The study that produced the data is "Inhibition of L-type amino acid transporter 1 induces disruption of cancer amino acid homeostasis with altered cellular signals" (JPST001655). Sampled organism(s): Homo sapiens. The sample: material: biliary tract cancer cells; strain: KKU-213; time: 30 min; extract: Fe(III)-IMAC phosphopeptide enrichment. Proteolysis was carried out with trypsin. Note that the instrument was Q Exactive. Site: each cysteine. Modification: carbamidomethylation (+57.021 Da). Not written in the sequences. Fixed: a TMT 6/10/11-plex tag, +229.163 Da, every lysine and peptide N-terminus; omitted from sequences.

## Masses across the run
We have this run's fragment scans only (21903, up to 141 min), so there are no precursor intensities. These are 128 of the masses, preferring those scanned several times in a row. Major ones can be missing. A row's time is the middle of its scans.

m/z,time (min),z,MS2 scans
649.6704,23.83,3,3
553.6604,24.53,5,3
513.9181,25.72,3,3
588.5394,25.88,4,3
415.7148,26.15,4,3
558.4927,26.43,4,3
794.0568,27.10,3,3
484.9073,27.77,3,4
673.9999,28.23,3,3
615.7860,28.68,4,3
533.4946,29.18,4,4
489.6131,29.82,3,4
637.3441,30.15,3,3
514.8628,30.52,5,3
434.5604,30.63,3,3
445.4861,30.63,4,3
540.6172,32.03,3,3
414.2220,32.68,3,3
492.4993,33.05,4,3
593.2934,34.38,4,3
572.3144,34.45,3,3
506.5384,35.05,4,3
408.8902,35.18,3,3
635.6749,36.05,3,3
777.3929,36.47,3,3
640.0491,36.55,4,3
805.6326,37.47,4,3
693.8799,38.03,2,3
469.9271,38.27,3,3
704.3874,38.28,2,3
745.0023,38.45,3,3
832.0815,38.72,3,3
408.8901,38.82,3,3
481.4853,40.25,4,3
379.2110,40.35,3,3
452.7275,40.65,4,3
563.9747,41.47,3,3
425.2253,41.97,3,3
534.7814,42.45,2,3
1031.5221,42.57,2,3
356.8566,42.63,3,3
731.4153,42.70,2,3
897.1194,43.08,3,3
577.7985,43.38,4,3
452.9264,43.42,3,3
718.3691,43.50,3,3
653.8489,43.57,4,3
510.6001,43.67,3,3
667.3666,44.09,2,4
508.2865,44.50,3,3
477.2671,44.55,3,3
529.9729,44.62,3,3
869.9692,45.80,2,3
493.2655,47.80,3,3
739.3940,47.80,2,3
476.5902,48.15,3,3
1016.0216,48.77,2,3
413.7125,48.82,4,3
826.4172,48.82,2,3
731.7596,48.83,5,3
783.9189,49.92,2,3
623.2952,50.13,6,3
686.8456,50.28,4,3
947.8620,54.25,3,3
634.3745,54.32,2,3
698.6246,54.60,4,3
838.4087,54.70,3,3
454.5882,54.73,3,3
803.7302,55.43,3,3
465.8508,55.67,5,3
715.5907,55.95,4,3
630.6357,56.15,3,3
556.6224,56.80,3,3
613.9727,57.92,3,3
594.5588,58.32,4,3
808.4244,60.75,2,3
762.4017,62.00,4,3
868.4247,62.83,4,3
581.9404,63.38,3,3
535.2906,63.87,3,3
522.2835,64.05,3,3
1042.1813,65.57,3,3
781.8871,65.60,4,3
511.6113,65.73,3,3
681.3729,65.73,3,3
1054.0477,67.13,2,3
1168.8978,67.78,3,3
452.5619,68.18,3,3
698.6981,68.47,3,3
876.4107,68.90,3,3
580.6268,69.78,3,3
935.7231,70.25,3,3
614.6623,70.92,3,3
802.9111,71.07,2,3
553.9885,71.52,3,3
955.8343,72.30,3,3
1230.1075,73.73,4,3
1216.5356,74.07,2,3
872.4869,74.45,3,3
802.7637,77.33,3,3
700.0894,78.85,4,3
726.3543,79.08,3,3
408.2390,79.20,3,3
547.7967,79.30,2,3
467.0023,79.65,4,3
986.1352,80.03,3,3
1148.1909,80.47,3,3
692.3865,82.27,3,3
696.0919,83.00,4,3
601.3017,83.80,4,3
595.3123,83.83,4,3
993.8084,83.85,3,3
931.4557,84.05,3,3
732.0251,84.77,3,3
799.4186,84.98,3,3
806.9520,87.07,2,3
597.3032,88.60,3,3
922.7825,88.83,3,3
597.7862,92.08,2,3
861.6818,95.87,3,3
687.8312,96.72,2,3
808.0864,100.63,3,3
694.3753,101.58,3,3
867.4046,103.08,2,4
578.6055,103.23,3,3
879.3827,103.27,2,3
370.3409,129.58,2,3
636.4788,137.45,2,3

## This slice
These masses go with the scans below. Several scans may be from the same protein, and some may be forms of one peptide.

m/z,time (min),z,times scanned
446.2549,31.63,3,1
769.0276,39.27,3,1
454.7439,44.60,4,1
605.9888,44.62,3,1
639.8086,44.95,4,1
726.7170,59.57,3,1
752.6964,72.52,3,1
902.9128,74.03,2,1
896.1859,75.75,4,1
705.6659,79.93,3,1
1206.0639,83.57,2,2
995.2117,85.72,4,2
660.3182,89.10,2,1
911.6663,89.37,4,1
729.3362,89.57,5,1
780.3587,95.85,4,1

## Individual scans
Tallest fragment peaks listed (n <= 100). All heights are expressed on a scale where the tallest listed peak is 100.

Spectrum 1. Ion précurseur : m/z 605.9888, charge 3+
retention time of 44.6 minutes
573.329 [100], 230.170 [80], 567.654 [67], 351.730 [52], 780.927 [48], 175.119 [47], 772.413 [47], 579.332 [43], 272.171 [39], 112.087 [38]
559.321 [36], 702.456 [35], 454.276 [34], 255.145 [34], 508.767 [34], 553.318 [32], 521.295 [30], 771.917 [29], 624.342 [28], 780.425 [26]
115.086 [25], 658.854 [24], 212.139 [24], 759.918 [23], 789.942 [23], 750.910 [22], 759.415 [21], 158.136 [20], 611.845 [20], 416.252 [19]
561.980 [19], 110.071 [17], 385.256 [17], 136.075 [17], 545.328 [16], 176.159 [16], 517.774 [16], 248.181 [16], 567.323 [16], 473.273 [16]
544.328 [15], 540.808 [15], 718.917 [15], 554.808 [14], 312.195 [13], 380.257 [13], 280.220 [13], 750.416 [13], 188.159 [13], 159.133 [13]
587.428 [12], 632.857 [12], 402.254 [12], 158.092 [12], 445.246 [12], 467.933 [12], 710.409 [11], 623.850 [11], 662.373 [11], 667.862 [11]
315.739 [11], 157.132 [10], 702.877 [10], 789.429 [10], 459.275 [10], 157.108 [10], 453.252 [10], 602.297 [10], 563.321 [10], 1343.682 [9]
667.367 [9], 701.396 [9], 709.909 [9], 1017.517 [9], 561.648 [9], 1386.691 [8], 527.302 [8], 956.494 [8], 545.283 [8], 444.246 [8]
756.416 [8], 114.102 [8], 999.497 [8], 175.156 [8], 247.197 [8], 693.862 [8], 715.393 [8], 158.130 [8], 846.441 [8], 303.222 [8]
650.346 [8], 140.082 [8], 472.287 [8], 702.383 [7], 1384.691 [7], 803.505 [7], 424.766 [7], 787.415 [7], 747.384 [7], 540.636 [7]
Peak annotations:
- 175.119: y1
- 272.171: y2
- 385.256: y3
- 587.428: b1
- 702.456: b2
- 351.730: b2²⁺
- 416.252: b3²⁺
- 473.273: b4²⁺
- 554.808: b5²⁺
- 632.857: b6²⁺
- 157.108: y1-H2O
- 158.092: y1-NH3
- 255.145: y2-NH3
- 454.276: y4-H3PO4
- 444.246: y7-H3PO4²⁺
- 508.767: y8-H3PO4²⁺
- 623.850: b6-H2O²⁺
- 624.342: b6-NH3²⁺
- 667.367: b7-H3PO4²⁺
- 803.505: a3
- 573.329: precursor-H3PO4³⁺
- 112.087: Imm-R-NH3
- 136.075: Imm-Y
- 230.170: intact tag
Assignment: KDENYRS(ph)LPR
Reliability: confident, 99%
Source protein: Partitioning defective 3 homolog (PARD3, Q8TEW0)

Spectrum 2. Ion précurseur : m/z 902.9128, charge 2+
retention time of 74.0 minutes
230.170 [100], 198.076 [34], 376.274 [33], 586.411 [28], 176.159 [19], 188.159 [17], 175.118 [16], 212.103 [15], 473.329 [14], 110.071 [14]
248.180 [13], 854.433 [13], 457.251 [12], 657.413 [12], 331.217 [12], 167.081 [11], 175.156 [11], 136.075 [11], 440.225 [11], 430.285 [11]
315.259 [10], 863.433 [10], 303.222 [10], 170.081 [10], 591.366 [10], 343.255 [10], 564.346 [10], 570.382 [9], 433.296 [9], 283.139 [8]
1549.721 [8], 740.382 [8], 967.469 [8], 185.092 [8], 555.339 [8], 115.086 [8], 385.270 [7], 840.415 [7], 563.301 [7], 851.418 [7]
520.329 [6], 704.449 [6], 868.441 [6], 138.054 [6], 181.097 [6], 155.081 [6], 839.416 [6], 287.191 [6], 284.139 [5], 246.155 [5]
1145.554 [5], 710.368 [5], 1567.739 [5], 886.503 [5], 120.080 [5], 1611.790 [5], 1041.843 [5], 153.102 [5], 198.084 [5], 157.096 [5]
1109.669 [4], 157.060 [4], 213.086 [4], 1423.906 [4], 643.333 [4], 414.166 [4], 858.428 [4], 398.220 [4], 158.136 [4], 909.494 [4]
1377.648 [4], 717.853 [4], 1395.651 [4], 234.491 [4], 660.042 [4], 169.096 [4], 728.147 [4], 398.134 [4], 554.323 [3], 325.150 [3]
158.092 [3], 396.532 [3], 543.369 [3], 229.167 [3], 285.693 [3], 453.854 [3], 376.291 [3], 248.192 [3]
Peak annotations:
- 175.118: y1
- 246.155: y2
- 457.251: y4
- 643.333: y5
- 740.382: y6
- 868.441: y7
- 331.217: b1
- 158.092: y1-NH3
- 440.225: y4-NH3
- 851.418: y7-NH3
- 563.301: b3-H3PO4
- 710.368: b4-H3PO4
- 839.416: b5-H3PO4
- 967.469: b6-H3PO4
- 303.222: a1
- 120.080: Imm-F
- 136.075: Imm-Y
- 230.170: intact tag
Assignment: TYS(ph)FEQPWPNAR
Reliability: fairly confident, 95%
Source protein: Partitioning defective 3 homolog (PARD3, Q8TEW0)

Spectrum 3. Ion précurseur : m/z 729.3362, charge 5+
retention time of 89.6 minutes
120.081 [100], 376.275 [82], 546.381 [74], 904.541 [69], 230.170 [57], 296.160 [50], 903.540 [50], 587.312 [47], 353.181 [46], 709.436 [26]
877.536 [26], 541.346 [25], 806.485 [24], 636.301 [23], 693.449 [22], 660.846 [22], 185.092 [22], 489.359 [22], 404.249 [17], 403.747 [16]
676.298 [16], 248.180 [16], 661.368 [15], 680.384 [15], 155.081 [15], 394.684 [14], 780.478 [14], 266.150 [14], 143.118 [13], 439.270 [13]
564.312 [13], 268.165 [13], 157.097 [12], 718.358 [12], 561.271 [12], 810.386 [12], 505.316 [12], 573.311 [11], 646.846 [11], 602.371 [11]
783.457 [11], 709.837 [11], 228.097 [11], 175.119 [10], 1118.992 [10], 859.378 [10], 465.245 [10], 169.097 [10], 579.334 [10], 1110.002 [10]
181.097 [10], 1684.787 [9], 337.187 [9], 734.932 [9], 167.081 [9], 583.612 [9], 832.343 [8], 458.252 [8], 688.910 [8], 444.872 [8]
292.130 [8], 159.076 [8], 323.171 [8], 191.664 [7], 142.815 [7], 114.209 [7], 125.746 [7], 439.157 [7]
Peak annotations:
- 376.275: y1
- 489.359: y2
- 546.381: y3
- 693.449: y4
- 780.478: y5
- 877.536: y6
- 439.270: y6²⁺
- 561.271: b3
- 676.298: b4
- 636.301: b7²⁺
- 709.837: b8²⁺
- 587.312: b7-H3PO4²⁺
- 660.846: b8-H3PO4²⁺
- 718.358: b9-H3PO4²⁺
- 859.378: b11-NH3²⁺
- 292.130: internal SFG
- 120.081: Imm-F
- 230.170: intact tag
Assignment: SEDDS(ph)AKFDSNEEDSASVFS(ph)PSFGLK
Reliability: tentative, 40%
Other candidates: SEDDS(ph)AKFDSNEEDS(ph)ASVFSPSFGLK (doubtful, 15%); SEDDS(ph)AKFDSNEEDSAS(ph)VFSPSFGLK (doubtful, 15%); SEDDS(ph)AKFDS(ph)NEEDSASVFSPSFGLK (doubtful, 15%)
The site of the modification is ambiguous.
Source protein: DNA topoisomerase 2-beta (TOP2B, Q02880)

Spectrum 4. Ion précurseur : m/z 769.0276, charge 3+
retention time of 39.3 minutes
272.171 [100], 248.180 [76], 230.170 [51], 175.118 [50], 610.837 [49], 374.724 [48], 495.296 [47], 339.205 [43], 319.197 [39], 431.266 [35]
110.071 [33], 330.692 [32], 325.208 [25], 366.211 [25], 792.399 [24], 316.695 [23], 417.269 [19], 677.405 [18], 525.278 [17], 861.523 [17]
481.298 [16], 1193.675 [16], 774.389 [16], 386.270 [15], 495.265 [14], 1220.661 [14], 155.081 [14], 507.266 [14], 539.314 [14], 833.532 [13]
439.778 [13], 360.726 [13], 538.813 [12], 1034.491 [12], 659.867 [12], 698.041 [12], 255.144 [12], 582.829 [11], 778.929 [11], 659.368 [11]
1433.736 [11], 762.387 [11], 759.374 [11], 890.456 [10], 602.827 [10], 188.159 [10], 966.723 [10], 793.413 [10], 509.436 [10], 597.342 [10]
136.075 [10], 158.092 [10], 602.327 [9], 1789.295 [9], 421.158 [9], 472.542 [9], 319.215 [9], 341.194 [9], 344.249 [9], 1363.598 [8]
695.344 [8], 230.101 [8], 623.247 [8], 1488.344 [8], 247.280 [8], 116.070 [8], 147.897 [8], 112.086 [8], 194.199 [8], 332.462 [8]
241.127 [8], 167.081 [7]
Peak annotations:
- 175.118: y1
- 272.171: y2
- 623.247: y5
- 386.270: b1
- 677.405: b4
- 339.205: b4²⁺
- 374.724: b5²⁺
- 861.523: b6
- 431.266: b6²⁺
- 495.296: b7²⁺
- 538.813: b8²⁺
- 1220.661: b10
- 610.837: b10²⁺
- 659.368: b11²⁺
- 158.092: y1-NH3
- 255.144: y2-NH3
- 341.194: y3-H3PO4
- 421.158: y3-H2O
- 525.278: y5-H3PO4
- 330.692: b4-NH3²⁺
- 366.211: b5-NH3²⁺
- 602.327: b10-NH3²⁺
- 833.532: a6
- 155.081: internal GP
- 110.071: Imm-H
- 112.086: Imm-R-NH3
- 230.170: intact tag
- 539.314: b8²⁺ 13C
- 602.827: b10-NH3²⁺ 13C
- 659.867: b11²⁺ 13C
Assignment: RGPHALQSSGPPST(ph)PSS(ph)PR
Reliability: leaning, 75%
Other candidates: RGPHALQSSGPPS(ph)TPSS(ph)PR (doubtful, 20%)
The site of the modification is ambiguous.
Source protein: Transcription factor HIVEP2 (HIVEP2, P31629)

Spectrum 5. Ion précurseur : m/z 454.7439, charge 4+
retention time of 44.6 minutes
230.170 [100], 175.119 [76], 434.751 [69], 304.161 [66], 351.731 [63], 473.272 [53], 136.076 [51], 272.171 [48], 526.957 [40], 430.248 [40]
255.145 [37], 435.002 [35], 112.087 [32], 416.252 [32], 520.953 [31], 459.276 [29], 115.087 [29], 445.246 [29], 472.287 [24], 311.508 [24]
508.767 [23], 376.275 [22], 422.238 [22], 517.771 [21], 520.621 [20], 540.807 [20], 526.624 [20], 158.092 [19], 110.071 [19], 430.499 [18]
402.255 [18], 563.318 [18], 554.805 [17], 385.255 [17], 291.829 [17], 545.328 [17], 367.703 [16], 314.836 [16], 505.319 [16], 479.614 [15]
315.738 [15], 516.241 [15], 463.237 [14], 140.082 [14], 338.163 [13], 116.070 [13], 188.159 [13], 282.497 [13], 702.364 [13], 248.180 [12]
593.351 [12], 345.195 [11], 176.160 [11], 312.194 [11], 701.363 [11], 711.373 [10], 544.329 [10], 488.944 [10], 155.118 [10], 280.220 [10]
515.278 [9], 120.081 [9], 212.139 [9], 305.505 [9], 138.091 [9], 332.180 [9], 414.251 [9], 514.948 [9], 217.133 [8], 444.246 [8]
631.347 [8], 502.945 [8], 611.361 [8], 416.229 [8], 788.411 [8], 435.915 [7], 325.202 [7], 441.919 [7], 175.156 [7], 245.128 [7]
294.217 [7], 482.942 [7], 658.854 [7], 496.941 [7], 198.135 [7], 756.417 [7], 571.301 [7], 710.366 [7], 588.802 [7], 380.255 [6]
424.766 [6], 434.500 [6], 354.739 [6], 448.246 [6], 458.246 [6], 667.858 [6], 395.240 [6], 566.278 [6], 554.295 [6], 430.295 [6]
The same neutral mass as scan 1, at another charge and at about the same time. The peaks in common include that scan's b2²⁺, b3²⁺, b4²⁺, b5²⁺, y1, y2 and y3.
Peak annotations:
- 175.119: y1
- 272.171: y2
- 385.255: y3
- 294.217: b1²⁺
- 351.731: b2²⁺
- 416.252: b3²⁺
- 473.272: b4²⁺
- 554.805: b5²⁺
- 422.238: b6³⁺
- 158.092: y1-NH3
- 255.145: y2-NH3
- 444.246: y7-H3PO4²⁺
- 508.767: y8-H3PO4²⁺
- 566.278: y9-H3PO4²⁺
- 430.248: precursor-H3PO4⁴⁺
- 112.087: Imm-R-NH3
- 136.076: Imm-Y
- 230.170: intact tag
- 430.499: precursor-H3PO4⁴⁺ 13C
Assignment: KDENYRS(ph)LPR
Reliability: fairly confident, 95%
Source protein: Partitioning defective 3 homolog (PARD3, Q8TEW0)

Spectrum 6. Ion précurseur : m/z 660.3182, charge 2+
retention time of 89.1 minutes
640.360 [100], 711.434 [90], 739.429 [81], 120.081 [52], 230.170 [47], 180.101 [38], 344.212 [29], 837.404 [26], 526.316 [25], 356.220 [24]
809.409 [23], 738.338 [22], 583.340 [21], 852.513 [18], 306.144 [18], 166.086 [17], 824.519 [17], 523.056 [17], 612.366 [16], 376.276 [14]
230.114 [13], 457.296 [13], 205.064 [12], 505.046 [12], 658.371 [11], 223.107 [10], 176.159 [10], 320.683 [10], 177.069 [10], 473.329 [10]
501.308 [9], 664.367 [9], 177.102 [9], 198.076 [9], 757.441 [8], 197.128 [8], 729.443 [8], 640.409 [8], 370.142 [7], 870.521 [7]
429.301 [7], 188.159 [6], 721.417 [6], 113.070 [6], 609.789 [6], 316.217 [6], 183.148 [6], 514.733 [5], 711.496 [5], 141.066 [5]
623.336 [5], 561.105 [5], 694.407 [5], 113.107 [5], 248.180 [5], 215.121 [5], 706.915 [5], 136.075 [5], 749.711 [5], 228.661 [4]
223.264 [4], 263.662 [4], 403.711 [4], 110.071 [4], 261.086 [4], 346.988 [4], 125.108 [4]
Peak annotations:
- 376.276: y1
- 694.407: y5
- 809.409: y6
- 344.212: b1
- 316.217: a1
- 230.170: intact tag
Assignment: NS(ph)DSGSSK
Reliability: leaning, 70%
Other candidates: NSDS(ph)GSSK (doubtful, 15%); none of these (doubtful, 15%)
The site of the modification is ambiguous.
Source protein: Pumilio homolog 3 (PUM3, Q15397), if the peptide is right

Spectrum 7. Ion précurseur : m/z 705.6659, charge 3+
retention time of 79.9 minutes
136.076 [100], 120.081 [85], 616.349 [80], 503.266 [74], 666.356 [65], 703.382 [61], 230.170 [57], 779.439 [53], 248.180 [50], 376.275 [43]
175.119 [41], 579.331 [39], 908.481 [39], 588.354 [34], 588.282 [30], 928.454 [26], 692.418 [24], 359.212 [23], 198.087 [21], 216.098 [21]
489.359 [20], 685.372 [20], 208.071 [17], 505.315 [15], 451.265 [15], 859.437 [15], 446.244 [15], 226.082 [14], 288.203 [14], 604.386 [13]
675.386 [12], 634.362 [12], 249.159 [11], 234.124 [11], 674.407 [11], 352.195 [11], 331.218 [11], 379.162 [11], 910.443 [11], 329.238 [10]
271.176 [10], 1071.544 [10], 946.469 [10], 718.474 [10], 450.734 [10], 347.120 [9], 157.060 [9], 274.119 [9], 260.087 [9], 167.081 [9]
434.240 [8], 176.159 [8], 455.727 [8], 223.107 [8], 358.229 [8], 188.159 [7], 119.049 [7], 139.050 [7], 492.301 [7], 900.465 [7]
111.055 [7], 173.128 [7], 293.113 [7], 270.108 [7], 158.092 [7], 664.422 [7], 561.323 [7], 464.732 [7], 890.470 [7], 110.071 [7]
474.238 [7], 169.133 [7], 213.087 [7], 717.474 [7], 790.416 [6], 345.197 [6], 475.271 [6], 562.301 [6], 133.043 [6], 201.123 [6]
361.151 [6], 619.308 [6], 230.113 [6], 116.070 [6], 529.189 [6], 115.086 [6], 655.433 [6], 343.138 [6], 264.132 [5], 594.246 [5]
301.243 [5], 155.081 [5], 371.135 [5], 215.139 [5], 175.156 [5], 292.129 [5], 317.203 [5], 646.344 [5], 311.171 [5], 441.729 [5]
Peak annotations:
- 175.119: y1
- 288.203: y2
- 451.265: y3
- 666.356: y5
- 779.439: y6
- 908.481: y7
- 1071.544: y8
- 359.212: b1
- 446.244: b2
- 503.266: b3
- 616.349: b4
- 703.382: b5
- 790.416: b6
- 158.092: y1-NH3
- 271.176: y2-NH3
- 434.240: y3-NH3
- 562.301: y4-NH3
- 890.470: y7-H2O
- 685.372: b5-H2O
- 859.437: b7-H3PO4
- 946.469: b8-H3PO4
- 331.218: a1
- 475.271: a3
- 588.354: a4
- 675.386: a5
- 173.128: internal LS-CO
- 198.087: internal SQ-H2O
- 201.123: internal LS
- 216.098: internal SQ
- 264.132: internal QY-CO
- 292.129: internal QY
- 293.113: internal YE
- 361.151: internal SQY-H2O
- 379.162: internal SQY
- 136.076: Imm-Y
- 230.170: intact tag
Assignment: ESGLSSS(ph)SYELSQYIR
Reliability: tentative, 50%
Other candidates: ESGLSSSS(ph)YELSQYIR (tentative, 40%)
The site of the modification is ambiguous.
Source protein: Protein transport protein Sec16B (SEC16B, Q96JE7)

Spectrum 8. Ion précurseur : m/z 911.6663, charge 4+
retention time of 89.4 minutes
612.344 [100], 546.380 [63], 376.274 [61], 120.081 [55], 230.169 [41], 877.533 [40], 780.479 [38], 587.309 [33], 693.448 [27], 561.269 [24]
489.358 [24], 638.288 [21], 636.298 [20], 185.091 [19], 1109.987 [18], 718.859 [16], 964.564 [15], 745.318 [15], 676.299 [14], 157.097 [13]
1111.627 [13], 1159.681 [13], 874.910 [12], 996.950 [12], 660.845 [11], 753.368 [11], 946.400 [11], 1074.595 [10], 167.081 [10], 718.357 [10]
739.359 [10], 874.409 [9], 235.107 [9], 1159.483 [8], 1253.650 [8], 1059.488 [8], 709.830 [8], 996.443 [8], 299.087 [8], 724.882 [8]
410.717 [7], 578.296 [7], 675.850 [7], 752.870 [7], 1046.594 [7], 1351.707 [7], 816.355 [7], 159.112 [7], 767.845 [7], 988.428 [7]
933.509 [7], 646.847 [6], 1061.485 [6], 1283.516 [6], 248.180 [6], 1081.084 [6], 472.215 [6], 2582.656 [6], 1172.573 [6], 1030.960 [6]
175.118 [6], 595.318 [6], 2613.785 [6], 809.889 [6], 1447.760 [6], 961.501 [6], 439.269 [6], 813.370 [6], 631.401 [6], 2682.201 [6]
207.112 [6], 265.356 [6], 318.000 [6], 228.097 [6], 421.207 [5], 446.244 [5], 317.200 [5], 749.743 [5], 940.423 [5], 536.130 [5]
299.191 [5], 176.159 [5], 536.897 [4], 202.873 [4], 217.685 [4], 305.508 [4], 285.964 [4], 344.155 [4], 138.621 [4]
Peak annotations:
- 376.274: y1
- 489.358: y2
- 546.380: y3
- 693.448: y4
- 780.479: y5
- 877.533: y6
- 439.269: y6²⁺
- 964.564: y7
- 1111.627: y8
- 317.200: b1
- 446.244: b2
- 561.269: b3
- 676.299: b4
- 636.298: b7²⁺
- 709.830: b8²⁺
- 745.318: b5-H3PO4
- 816.355: b6-H3PO4
- 587.309: b7-H3PO4²⁺
- 660.845: b8-H3PO4²⁺
- 718.357: b9-H3PO4²⁺
- 157.097: internal SP-CO
- 167.081: internal SP-H2O
- 185.091: internal SP
- 207.112: internal FS-CO
- 235.107: internal FS
- 421.207: internal SVFS
- 120.081: Imm-F
- 230.169: intact tag
- 718.859: b9-H3PO4²⁺ 13C
Assignment: SEDDS(ph)AKFDS(ph)NEEDSASVFSPSFGLK with an M+1 precursor
Reliability: doubtful, 35%
Other candidates: SEDDS(ph)AKFDSNEEDS(ph)ASVFSPSFGLK with an M+1 precursor (doubtful, 35%); SEDDS(ph)AKFDSNEEDSAS(ph)VFSPSFGLK with an M+1 precursor (doubtful, 25%)
The site of the modification is ambiguous.
Source protein: DNA topoisomerase 2-beta (TOP2B, Q02880)

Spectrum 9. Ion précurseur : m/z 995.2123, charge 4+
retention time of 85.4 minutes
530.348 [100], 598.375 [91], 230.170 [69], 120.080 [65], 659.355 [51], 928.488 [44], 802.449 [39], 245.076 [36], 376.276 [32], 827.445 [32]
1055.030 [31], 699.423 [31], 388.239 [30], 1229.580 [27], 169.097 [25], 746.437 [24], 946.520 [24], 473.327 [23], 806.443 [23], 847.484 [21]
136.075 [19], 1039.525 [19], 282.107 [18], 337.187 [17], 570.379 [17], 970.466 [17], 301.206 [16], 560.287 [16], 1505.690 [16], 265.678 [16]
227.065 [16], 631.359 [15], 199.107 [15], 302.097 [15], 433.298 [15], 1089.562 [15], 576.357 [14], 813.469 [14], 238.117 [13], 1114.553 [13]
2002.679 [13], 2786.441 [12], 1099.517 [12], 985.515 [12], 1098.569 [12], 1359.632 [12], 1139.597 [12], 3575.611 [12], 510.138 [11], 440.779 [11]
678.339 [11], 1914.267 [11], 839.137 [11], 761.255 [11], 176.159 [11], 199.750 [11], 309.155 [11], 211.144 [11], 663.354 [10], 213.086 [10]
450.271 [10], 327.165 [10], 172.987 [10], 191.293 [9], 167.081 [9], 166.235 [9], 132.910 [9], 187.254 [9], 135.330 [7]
Peak annotations:
- 376.276: y1
- 433.298: y2
- 530.348: y3
- 265.678: y3²⁺
- 301.206: b1
- 388.239: b2
- 598.375: b4
- 699.423: b5
- 813.469: b6
- 928.488: b7
- 985.515: b8
- 1114.553: b9
- 1229.580: b10
- 1505.690: b12
- 746.437: y5-H3PO4
- 847.484: y6-H3PO4
- 1139.597: y8-H3PO4
- 806.443: y10-H3PO4²⁺
- 570.379: a4
- 211.144: internal PI
- 227.065: internal ED-H2O
- 245.076: internal ED
- 302.097: internal DGE
- 120.080: Imm-F
- 136.075: Imm-Y
- 230.170: intact tag
Assignment: ASPITNDGEDEFVPS(ph)DGLDKDEYTFS(ph)PGK
Reliability: confident, 98%
Source protein: DNA topoisomerase 2-beta (TOP2B, Q02880)

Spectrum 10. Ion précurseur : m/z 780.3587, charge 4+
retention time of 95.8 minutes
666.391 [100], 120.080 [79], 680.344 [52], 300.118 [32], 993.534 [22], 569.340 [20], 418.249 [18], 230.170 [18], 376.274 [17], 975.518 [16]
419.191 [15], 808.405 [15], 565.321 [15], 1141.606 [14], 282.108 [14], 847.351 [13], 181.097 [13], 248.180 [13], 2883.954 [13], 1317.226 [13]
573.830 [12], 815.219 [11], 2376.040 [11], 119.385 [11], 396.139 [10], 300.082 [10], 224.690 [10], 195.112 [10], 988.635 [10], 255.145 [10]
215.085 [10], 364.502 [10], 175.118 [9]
Peak annotations:
- 175.118: y1
- 569.340: y5
- 666.391: y6
- 993.534: y9
- 418.249: b2
- 565.321: b3
- 680.344: b4
- 808.405: b5
- 255.145: y2-NH3
- 975.518: y9-H2O
- 195.112: internal PP
- 282.108: internal PSD-H2O
- 300.118: internal PSD
- 120.080: Imm-F
- 230.170: intact tag
Assignment: TSFDQDS(ph)DVDIFPSDFPTEPPSLPR
Reliability: tentative, 60%
Other candidates: TSFDQDSDVDIFPS(ph)DFPTEPPSLPR (doubtful, 25%)
The site of the modification is ambiguous.
Source protein: DNA topoisomerase 2-beta (TOP2B, Q02880)

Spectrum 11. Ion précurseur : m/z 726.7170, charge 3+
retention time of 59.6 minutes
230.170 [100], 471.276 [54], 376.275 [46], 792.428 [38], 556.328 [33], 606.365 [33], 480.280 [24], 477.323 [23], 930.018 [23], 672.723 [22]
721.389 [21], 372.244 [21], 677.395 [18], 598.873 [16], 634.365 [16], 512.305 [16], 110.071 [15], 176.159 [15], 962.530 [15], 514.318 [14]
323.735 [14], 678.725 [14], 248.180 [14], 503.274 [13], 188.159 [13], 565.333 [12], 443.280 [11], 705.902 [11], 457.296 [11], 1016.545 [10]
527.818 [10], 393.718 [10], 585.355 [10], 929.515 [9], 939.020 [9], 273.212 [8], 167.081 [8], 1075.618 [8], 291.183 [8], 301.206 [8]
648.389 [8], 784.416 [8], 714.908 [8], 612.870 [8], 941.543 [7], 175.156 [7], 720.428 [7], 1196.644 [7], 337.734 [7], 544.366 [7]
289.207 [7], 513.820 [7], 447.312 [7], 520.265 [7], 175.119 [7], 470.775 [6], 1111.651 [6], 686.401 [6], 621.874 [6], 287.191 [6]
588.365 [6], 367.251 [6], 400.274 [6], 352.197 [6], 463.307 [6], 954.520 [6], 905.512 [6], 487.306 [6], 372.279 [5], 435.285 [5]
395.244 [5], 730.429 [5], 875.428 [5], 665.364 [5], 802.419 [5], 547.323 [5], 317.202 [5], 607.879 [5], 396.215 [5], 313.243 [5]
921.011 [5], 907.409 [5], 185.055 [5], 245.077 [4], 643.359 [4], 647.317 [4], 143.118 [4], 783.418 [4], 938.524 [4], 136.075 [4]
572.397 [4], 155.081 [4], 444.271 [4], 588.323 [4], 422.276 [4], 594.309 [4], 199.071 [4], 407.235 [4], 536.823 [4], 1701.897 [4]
Peak annotations:
- 376.275: y1
- 477.323: y2
- 606.365: y3
- 721.389: y4
- 792.428: y5
- 905.512: y6
- 962.530: y7
- 1075.618: y8
- 317.202: b1
- 337.734: b2²⁺
- 352.197: y4-H2O²⁺
- 372.244: b3-H3PO4²⁺
- 503.274: b5-H3PO4²⁺
- 588.323: b7-H3PO4²⁺
- 802.419: b11-H3PO4²⁺
- 289.207: a1
- 230.170: intact tag
Assignment: SKS(ph)M(ox)DLGIADETK
Reliability: confident, 98%
Source protein: Partitioning defective 3 homolog (PARD3, Q8TEW0)

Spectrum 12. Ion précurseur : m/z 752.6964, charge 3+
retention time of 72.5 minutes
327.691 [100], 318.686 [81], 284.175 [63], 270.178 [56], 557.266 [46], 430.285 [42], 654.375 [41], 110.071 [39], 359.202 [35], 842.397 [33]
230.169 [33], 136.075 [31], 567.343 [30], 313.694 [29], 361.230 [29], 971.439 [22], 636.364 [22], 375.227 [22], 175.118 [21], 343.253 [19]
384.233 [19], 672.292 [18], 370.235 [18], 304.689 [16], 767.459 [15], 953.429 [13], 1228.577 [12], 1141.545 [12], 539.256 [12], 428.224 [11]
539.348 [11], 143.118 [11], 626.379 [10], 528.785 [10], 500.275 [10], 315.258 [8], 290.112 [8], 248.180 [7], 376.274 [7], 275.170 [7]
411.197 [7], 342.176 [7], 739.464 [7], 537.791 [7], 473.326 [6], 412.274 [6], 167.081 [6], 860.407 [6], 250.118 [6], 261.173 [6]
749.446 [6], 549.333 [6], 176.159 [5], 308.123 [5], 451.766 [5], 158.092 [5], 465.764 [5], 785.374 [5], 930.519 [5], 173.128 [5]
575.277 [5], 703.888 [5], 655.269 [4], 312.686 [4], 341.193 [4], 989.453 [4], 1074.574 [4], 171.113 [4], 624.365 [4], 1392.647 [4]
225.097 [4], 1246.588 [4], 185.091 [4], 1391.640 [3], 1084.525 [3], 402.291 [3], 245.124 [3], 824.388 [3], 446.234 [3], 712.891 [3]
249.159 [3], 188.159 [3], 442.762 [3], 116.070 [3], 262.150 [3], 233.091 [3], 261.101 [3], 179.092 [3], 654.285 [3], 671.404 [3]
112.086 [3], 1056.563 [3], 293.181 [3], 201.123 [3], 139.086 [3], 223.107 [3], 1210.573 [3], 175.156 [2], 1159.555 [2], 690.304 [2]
Peak annotations:
- 175.118: y1
- 262.150: y2
- 359.202: y3
- 343.253: b1
- 430.285: b2
- 567.343: b3
- 284.175: b3²⁺
- 654.375: b4
- 327.691: b4²⁺
- 767.459: b5
- 384.233: b5²⁺
- 930.519: b6
- 465.764: b6²⁺
- 1074.574: b8
- 537.791: b8²⁺
- 158.092: y1-NH3
- 245.124: y2-NH3
- 341.193: y3-H2O
- 342.176: y3-NH3
- 428.224: y4-H3PO4
- 557.266: y5-H3PO4
- 672.292: y6-H3PO4
- 785.374: y7-H3PO4
- 842.397: y8-H3PO4
- 971.439: y9-H3PO4
- 1084.525: y10-H3PO4
- 1141.545: y11-H3PO4
- 1228.577: y12-H3PO4
- 655.269: y12-NH3²⁺
- 1391.640: y13-H3PO4
- 412.274: b2-H2O
- 549.333: b3-H2O
- 275.170: b3-H2O²⁺
- 636.364: b4-H2O
- 318.686: b4-H2O²⁺
- 749.446: b5-H2O
- 375.227: b5-H2O²⁺
- 500.275: b7-H2O²⁺
- 1056.563: b8-H2O
- 528.785: b8-H2O²⁺
- 315.258: a1
- 402.291: a2
- 539.348: a3
- 626.379: a4
- 739.464: a5
- 143.118: internal GI-CO
- 167.081: internal PS-H2O
- 171.113: internal GI
- 173.128: internal SL-CO
- 185.091: internal PS
- 201.123: internal SL
- 225.097: internal SH
- 290.112: internal YSG-H2O
- 308.123: internal YSG
- 110.071: Imm-H
- 112.086: Imm-R-NH3
- 136.075: Imm-Y
- 230.169: intact tag
- 1392.647: y13-H3PO4 13C
Assignment: ISHSLYSGIEGLDES(ph)PSR
Reliability: leaning, 75%
Other candidates: ISHSLYS(ph)GIEGLDESPSR (doubtful, 25%)
The site of the modification is ambiguous.
Source protein: Partitioning defective 3 homolog (PARD3, Q8TEW0)

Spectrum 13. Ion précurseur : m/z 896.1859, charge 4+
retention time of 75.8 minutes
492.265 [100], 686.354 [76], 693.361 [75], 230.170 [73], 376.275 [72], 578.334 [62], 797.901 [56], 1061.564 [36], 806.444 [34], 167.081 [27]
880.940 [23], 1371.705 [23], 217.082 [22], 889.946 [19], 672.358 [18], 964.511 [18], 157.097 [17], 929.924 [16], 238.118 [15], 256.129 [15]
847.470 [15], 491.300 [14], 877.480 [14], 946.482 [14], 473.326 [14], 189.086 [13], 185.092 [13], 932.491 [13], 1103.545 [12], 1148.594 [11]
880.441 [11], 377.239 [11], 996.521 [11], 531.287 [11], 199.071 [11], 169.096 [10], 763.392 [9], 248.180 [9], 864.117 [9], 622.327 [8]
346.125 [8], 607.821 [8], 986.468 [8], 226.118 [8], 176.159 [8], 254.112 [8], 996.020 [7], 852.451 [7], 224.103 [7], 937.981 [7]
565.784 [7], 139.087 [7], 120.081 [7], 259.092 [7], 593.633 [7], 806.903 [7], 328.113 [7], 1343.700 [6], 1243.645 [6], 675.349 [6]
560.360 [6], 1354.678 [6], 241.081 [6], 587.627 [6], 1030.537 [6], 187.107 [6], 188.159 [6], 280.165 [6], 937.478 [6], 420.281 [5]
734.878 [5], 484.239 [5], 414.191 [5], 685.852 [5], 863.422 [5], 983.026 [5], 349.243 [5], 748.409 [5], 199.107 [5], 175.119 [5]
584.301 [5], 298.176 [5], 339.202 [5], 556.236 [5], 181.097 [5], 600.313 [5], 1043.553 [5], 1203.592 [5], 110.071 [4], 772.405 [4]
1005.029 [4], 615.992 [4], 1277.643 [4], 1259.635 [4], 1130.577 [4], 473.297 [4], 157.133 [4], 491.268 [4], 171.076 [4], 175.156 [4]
Peak annotations:
- 376.275: y1
- 491.300: y2
- 578.334: y3
- 693.361: y4
- 806.444: y5
- 877.480: y6
- 964.511: y7
- 1061.564: y8
- 531.287: y8²⁺
- 1148.594: y9
- 1277.643: y10
- 377.239: b1
- 492.265: b2
- 565.784: b7²⁺
- 1243.645: b8
- 622.327: b8²⁺
- 1371.705: b9
- 686.354: b9²⁺
- 734.878: b10²⁺
- 763.392: b11²⁺
- 473.297: y2-H2O
- 675.349: y4-H2O
- 1043.553: y8-H2O
- 1259.635: y10-H2O
- 1354.678: b9-NH3
- 797.901: b12-H3PO4²⁺
- 889.946: b14-H3PO4²⁺
- 929.924: b14-H2O²⁺
- 946.482: b15-H3PO4²⁺
- 986.468: b15-H2O²⁺
- 996.020: b16-H3PO4²⁺
- 349.243: a1
- 1343.700: a9
- 157.097: internal PS-CO
- 167.081: internal PS-H2O
- 169.096: internal VS-H2O
- 185.092: internal PS
- 187.107: internal VS
- 189.086: internal SE-CO
- 199.071: internal SE-H2O
- 217.082: internal SE
- 226.118: internal PQ
- 238.118: internal PSA-H2O
- 241.081: internal EE-H2O
- 256.129: internal PSA
- 259.092: internal EE
- 280.165: internal PSL-H2O
- 298.176: internal PSL
- 328.113: internal SEE-H2O
- 339.202: internal PQL
- 346.125: internal SEE
- 414.191: internal PCR
- 484.239: internal PSAID
- 120.081: Imm-F
- 230.170: intact tag
- 996.521: b16-H3PO4²⁺ 13C
Assignment: FDPCRPQLQPGS(ph)PSLVSEESPSAIDSDK
Reliability: fairly confident, 90%
Other candidates: FDPCRPQLQPGSPS(ph)LVSEESPSAIDSDK (doubtful, 5%)
The site of the modification is ambiguous.
Source protein: Transcription factor HIVEP2 (HIVEP2, P31629)

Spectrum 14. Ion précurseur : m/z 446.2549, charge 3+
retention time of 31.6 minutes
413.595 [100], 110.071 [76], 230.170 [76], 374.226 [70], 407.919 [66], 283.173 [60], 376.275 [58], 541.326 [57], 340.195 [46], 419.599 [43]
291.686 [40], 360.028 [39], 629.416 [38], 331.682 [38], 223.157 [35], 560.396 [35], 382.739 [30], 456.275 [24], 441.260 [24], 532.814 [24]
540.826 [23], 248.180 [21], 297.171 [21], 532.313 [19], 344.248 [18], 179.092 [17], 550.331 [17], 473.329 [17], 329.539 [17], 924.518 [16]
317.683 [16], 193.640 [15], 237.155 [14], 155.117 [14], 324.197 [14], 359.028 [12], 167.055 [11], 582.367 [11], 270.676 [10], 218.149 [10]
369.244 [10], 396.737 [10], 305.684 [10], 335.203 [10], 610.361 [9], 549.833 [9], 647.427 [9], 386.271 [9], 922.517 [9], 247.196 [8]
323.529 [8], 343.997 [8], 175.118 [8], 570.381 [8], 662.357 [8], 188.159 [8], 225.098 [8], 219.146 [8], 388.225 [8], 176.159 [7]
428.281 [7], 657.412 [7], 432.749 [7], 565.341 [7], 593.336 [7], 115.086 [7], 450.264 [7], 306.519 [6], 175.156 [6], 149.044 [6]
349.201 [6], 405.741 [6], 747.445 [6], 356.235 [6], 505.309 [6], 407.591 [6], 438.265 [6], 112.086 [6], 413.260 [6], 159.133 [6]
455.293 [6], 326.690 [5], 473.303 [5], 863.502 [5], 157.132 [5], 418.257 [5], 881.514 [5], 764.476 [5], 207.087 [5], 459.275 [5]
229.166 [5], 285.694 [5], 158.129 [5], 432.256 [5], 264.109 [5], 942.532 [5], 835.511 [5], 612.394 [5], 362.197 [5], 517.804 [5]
Peak annotations:
- 376.275: y1
- 560.396: y3
- 386.271: b1
- 193.640: b1²⁺
- 473.303: b2
- 237.155: b2²⁺
- 610.361: b3
- 305.684: b3²⁺
- 629.416: y4-H3PO4
- 455.293: b2-H2O
- 456.275: b2-NH3
- 593.336: b3-NH3
- 297.171: b3-NH3²⁺
- 340.195: b4-H3PO4²⁺
- 396.737: b5-H3PO4²⁺
- 863.502: b6-H3PO4
- 432.256: b6-H3PO4²⁺
- 582.367: a3
- 413.595: precursor-H3PO4³⁺
- 110.071: Imm-H
- 112.086: Imm-R-NH3
- 230.170: intact tag
Assignment: RSHS(ph)LAK
Reliability: confident, 98%
Source protein: Protein phosphatase Slingshot homolog 1 (SSH1, Q8WYL5) (or a close relative)

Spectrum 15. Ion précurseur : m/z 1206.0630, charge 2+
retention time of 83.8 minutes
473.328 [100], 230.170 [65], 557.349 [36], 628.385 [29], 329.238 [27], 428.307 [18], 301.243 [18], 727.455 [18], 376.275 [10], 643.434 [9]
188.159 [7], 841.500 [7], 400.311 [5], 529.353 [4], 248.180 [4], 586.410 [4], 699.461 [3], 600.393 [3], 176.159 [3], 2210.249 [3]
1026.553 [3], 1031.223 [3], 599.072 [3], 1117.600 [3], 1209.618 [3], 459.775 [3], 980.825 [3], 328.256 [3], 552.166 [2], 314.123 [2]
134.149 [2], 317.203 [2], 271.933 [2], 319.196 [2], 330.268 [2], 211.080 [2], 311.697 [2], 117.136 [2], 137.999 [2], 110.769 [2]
Peak annotations:
- 376.275: y1
- 473.328: y2
- 586.410: y3
- 643.434: y4
- 329.238: b1
- 428.307: b2
- 557.349: b3
- 628.385: b4
- 727.455: b5
- 841.500: b6
- 301.243: a1
- 400.311: a2
- 529.353: a3
- 600.393: a4
- 699.461: a5
- 230.170: intact tag
Assignment: VVEAVNS(ph)DSDS(ph)EFGIPK
Reliability: tentative, 45%
Other candidates: VVEAVNS(ph)DS(ph)DSEFGIPK (doubtful, 30%); VVEAVNSDS(ph)DS(ph)EFGIPK (doubtful, 20%)
The site of the modification is ambiguous.
Source protein: DNA topoisomerase 2-beta (TOP2B, Q02880)

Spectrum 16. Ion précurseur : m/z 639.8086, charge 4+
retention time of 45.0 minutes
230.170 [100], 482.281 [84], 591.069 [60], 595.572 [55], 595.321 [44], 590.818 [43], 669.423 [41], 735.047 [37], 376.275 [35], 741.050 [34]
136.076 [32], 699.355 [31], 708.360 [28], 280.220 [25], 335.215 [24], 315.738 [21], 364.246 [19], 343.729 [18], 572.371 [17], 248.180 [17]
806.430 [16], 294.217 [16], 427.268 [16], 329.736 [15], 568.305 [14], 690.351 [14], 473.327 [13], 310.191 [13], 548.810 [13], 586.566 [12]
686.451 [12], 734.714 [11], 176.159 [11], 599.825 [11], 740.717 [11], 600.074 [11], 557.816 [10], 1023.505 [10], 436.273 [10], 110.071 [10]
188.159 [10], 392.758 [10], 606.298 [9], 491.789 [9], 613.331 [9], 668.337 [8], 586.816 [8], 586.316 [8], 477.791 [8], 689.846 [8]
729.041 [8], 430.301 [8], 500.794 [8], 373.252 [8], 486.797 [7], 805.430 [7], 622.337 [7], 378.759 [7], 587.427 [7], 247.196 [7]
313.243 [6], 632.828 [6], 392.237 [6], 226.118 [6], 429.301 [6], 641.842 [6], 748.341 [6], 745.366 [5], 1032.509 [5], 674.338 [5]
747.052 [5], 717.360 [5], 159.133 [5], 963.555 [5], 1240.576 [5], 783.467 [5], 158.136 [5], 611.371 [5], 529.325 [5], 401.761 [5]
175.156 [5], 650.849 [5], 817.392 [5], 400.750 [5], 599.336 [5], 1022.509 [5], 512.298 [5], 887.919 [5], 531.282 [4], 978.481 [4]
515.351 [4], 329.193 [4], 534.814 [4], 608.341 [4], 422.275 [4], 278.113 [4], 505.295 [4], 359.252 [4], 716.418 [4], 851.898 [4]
Peak annotations:
- 376.275: y1
- 686.451: y4
- 343.729: y4²⁺
- 400.750: y5²⁺
- 963.555: y6
- 482.281: y6²⁺
- 568.305: y8²⁺
- 632.828: y9²⁺
- 689.846: y10²⁺
- 587.427: b1
- 294.217: b1²⁺
- 329.736: b2²⁺
- 359.252: y1-NH3
- 515.351: y2-NH3
- 572.371: y3-NH3
- 669.423: y4-NH3
- 335.215: y4-NH3²⁺
- 783.467: y5-NH3
- 392.237: y5-NH3²⁺
- 531.282: y7-NH3²⁺
- 745.366: y11-H2O²⁺
- 817.392: y13-H3PO4²⁺
- 364.246: b3-H3PO4²⁺
- 392.758: b4-H3PO4²⁺
- 748.341: b10-H3PO4²⁺
- 136.076: Imm-Y
- 230.170: intact tag
Assignment: KAS(ph)GS(ph)ENEGDYNPGRK
Reliability: leaning, 70%
Other candidates: KAS(ph)GSENEGDY(ph)NPGRK (doubtful, 20%); KASGS(ph)ENEGDY(ph)NPGRK (doubtful, 5%)
The site of the modification is ambiguous.
Source protein: DNA topoisomerase 2-beta (TOP2B, Q02880)

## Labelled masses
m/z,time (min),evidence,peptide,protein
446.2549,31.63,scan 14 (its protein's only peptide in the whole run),RSHS(ph)LAK,SSH1 (or a close relative) (rests on one peptide)
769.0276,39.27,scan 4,RGPHALQSSGPPST(ph)PSS(ph)PR (site uncertain),HIVEP2
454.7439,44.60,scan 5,KDENYRS(ph)LPR,PARD3
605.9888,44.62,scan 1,KDENYRS(ph)LPR,PARD3
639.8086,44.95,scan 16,KAS(ph)GS(ph)ENEGDYNPGRK (site uncertain),TOP2B
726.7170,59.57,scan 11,SKS(ph)M(ox)DLGIADETK,PARD3
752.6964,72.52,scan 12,ISHSLYSGIEGLDES(ph)PSR (site uncertain),PARD3
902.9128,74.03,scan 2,TYS(ph)FEQPWPNAR,PARD3
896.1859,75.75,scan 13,FDPCRPQLQPGS(ph)PSLVSEESPSAIDSDK (site uncertain),HIVEP2
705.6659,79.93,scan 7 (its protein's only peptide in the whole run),ESGLSSS(ph)SYELSQYIR (site uncertain),SEC16B (rests on one peptide)
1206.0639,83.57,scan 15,VVEAVNS(ph)DSDS(ph)EFGIPK (site uncertain),TOP2B
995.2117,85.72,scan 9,ASPITNDGEDEFVPS(ph)DGLDKDEYTFS(ph)PGK,TOP2B
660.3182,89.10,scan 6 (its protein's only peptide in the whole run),NS(ph)DSGSSK (uncertain),"PUM3, if the peptide is right (rests on one peptide)"
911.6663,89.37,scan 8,SEDDS(ph)AKFDS(ph)NEEDSASVFSPSFGLK with an M+1 precursor (site uncertain),TOP2B
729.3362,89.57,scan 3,SEDDS(ph)AKFDSNEEDSASVFS(ph)PSFGLK (site uncertain),TOP2B
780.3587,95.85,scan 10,TSFDQDS(ph)DVDIFPSDFPTEPPSLPR (site uncertain),TOP2B

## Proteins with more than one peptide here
- Scans 1, 2, 5, 11 and 12: 4 peptides of Partitioning defective 3 homolog (PARD3, Q8TEW0). These scans cover residues 195-204, 714-731, 850-862 and 1176-1187 of its 1356 residues.
- Scans 3, 8, 9, 10, 15 and 16: 5 peptides of DNA topoisomerase 2-beta (TOP2B, Q02880). These scans cover residues 1399-1427, 1457-1482, 1516-1532, 1548-1563 and 1575-1599 of its 1626 residues.
- Scans 4 and 13: 2 peptides of Transcription factor HIVEP2 (HIVEP2, P31629). These scans cover residues 758-785 and 2285-2303 of its 2446 residues.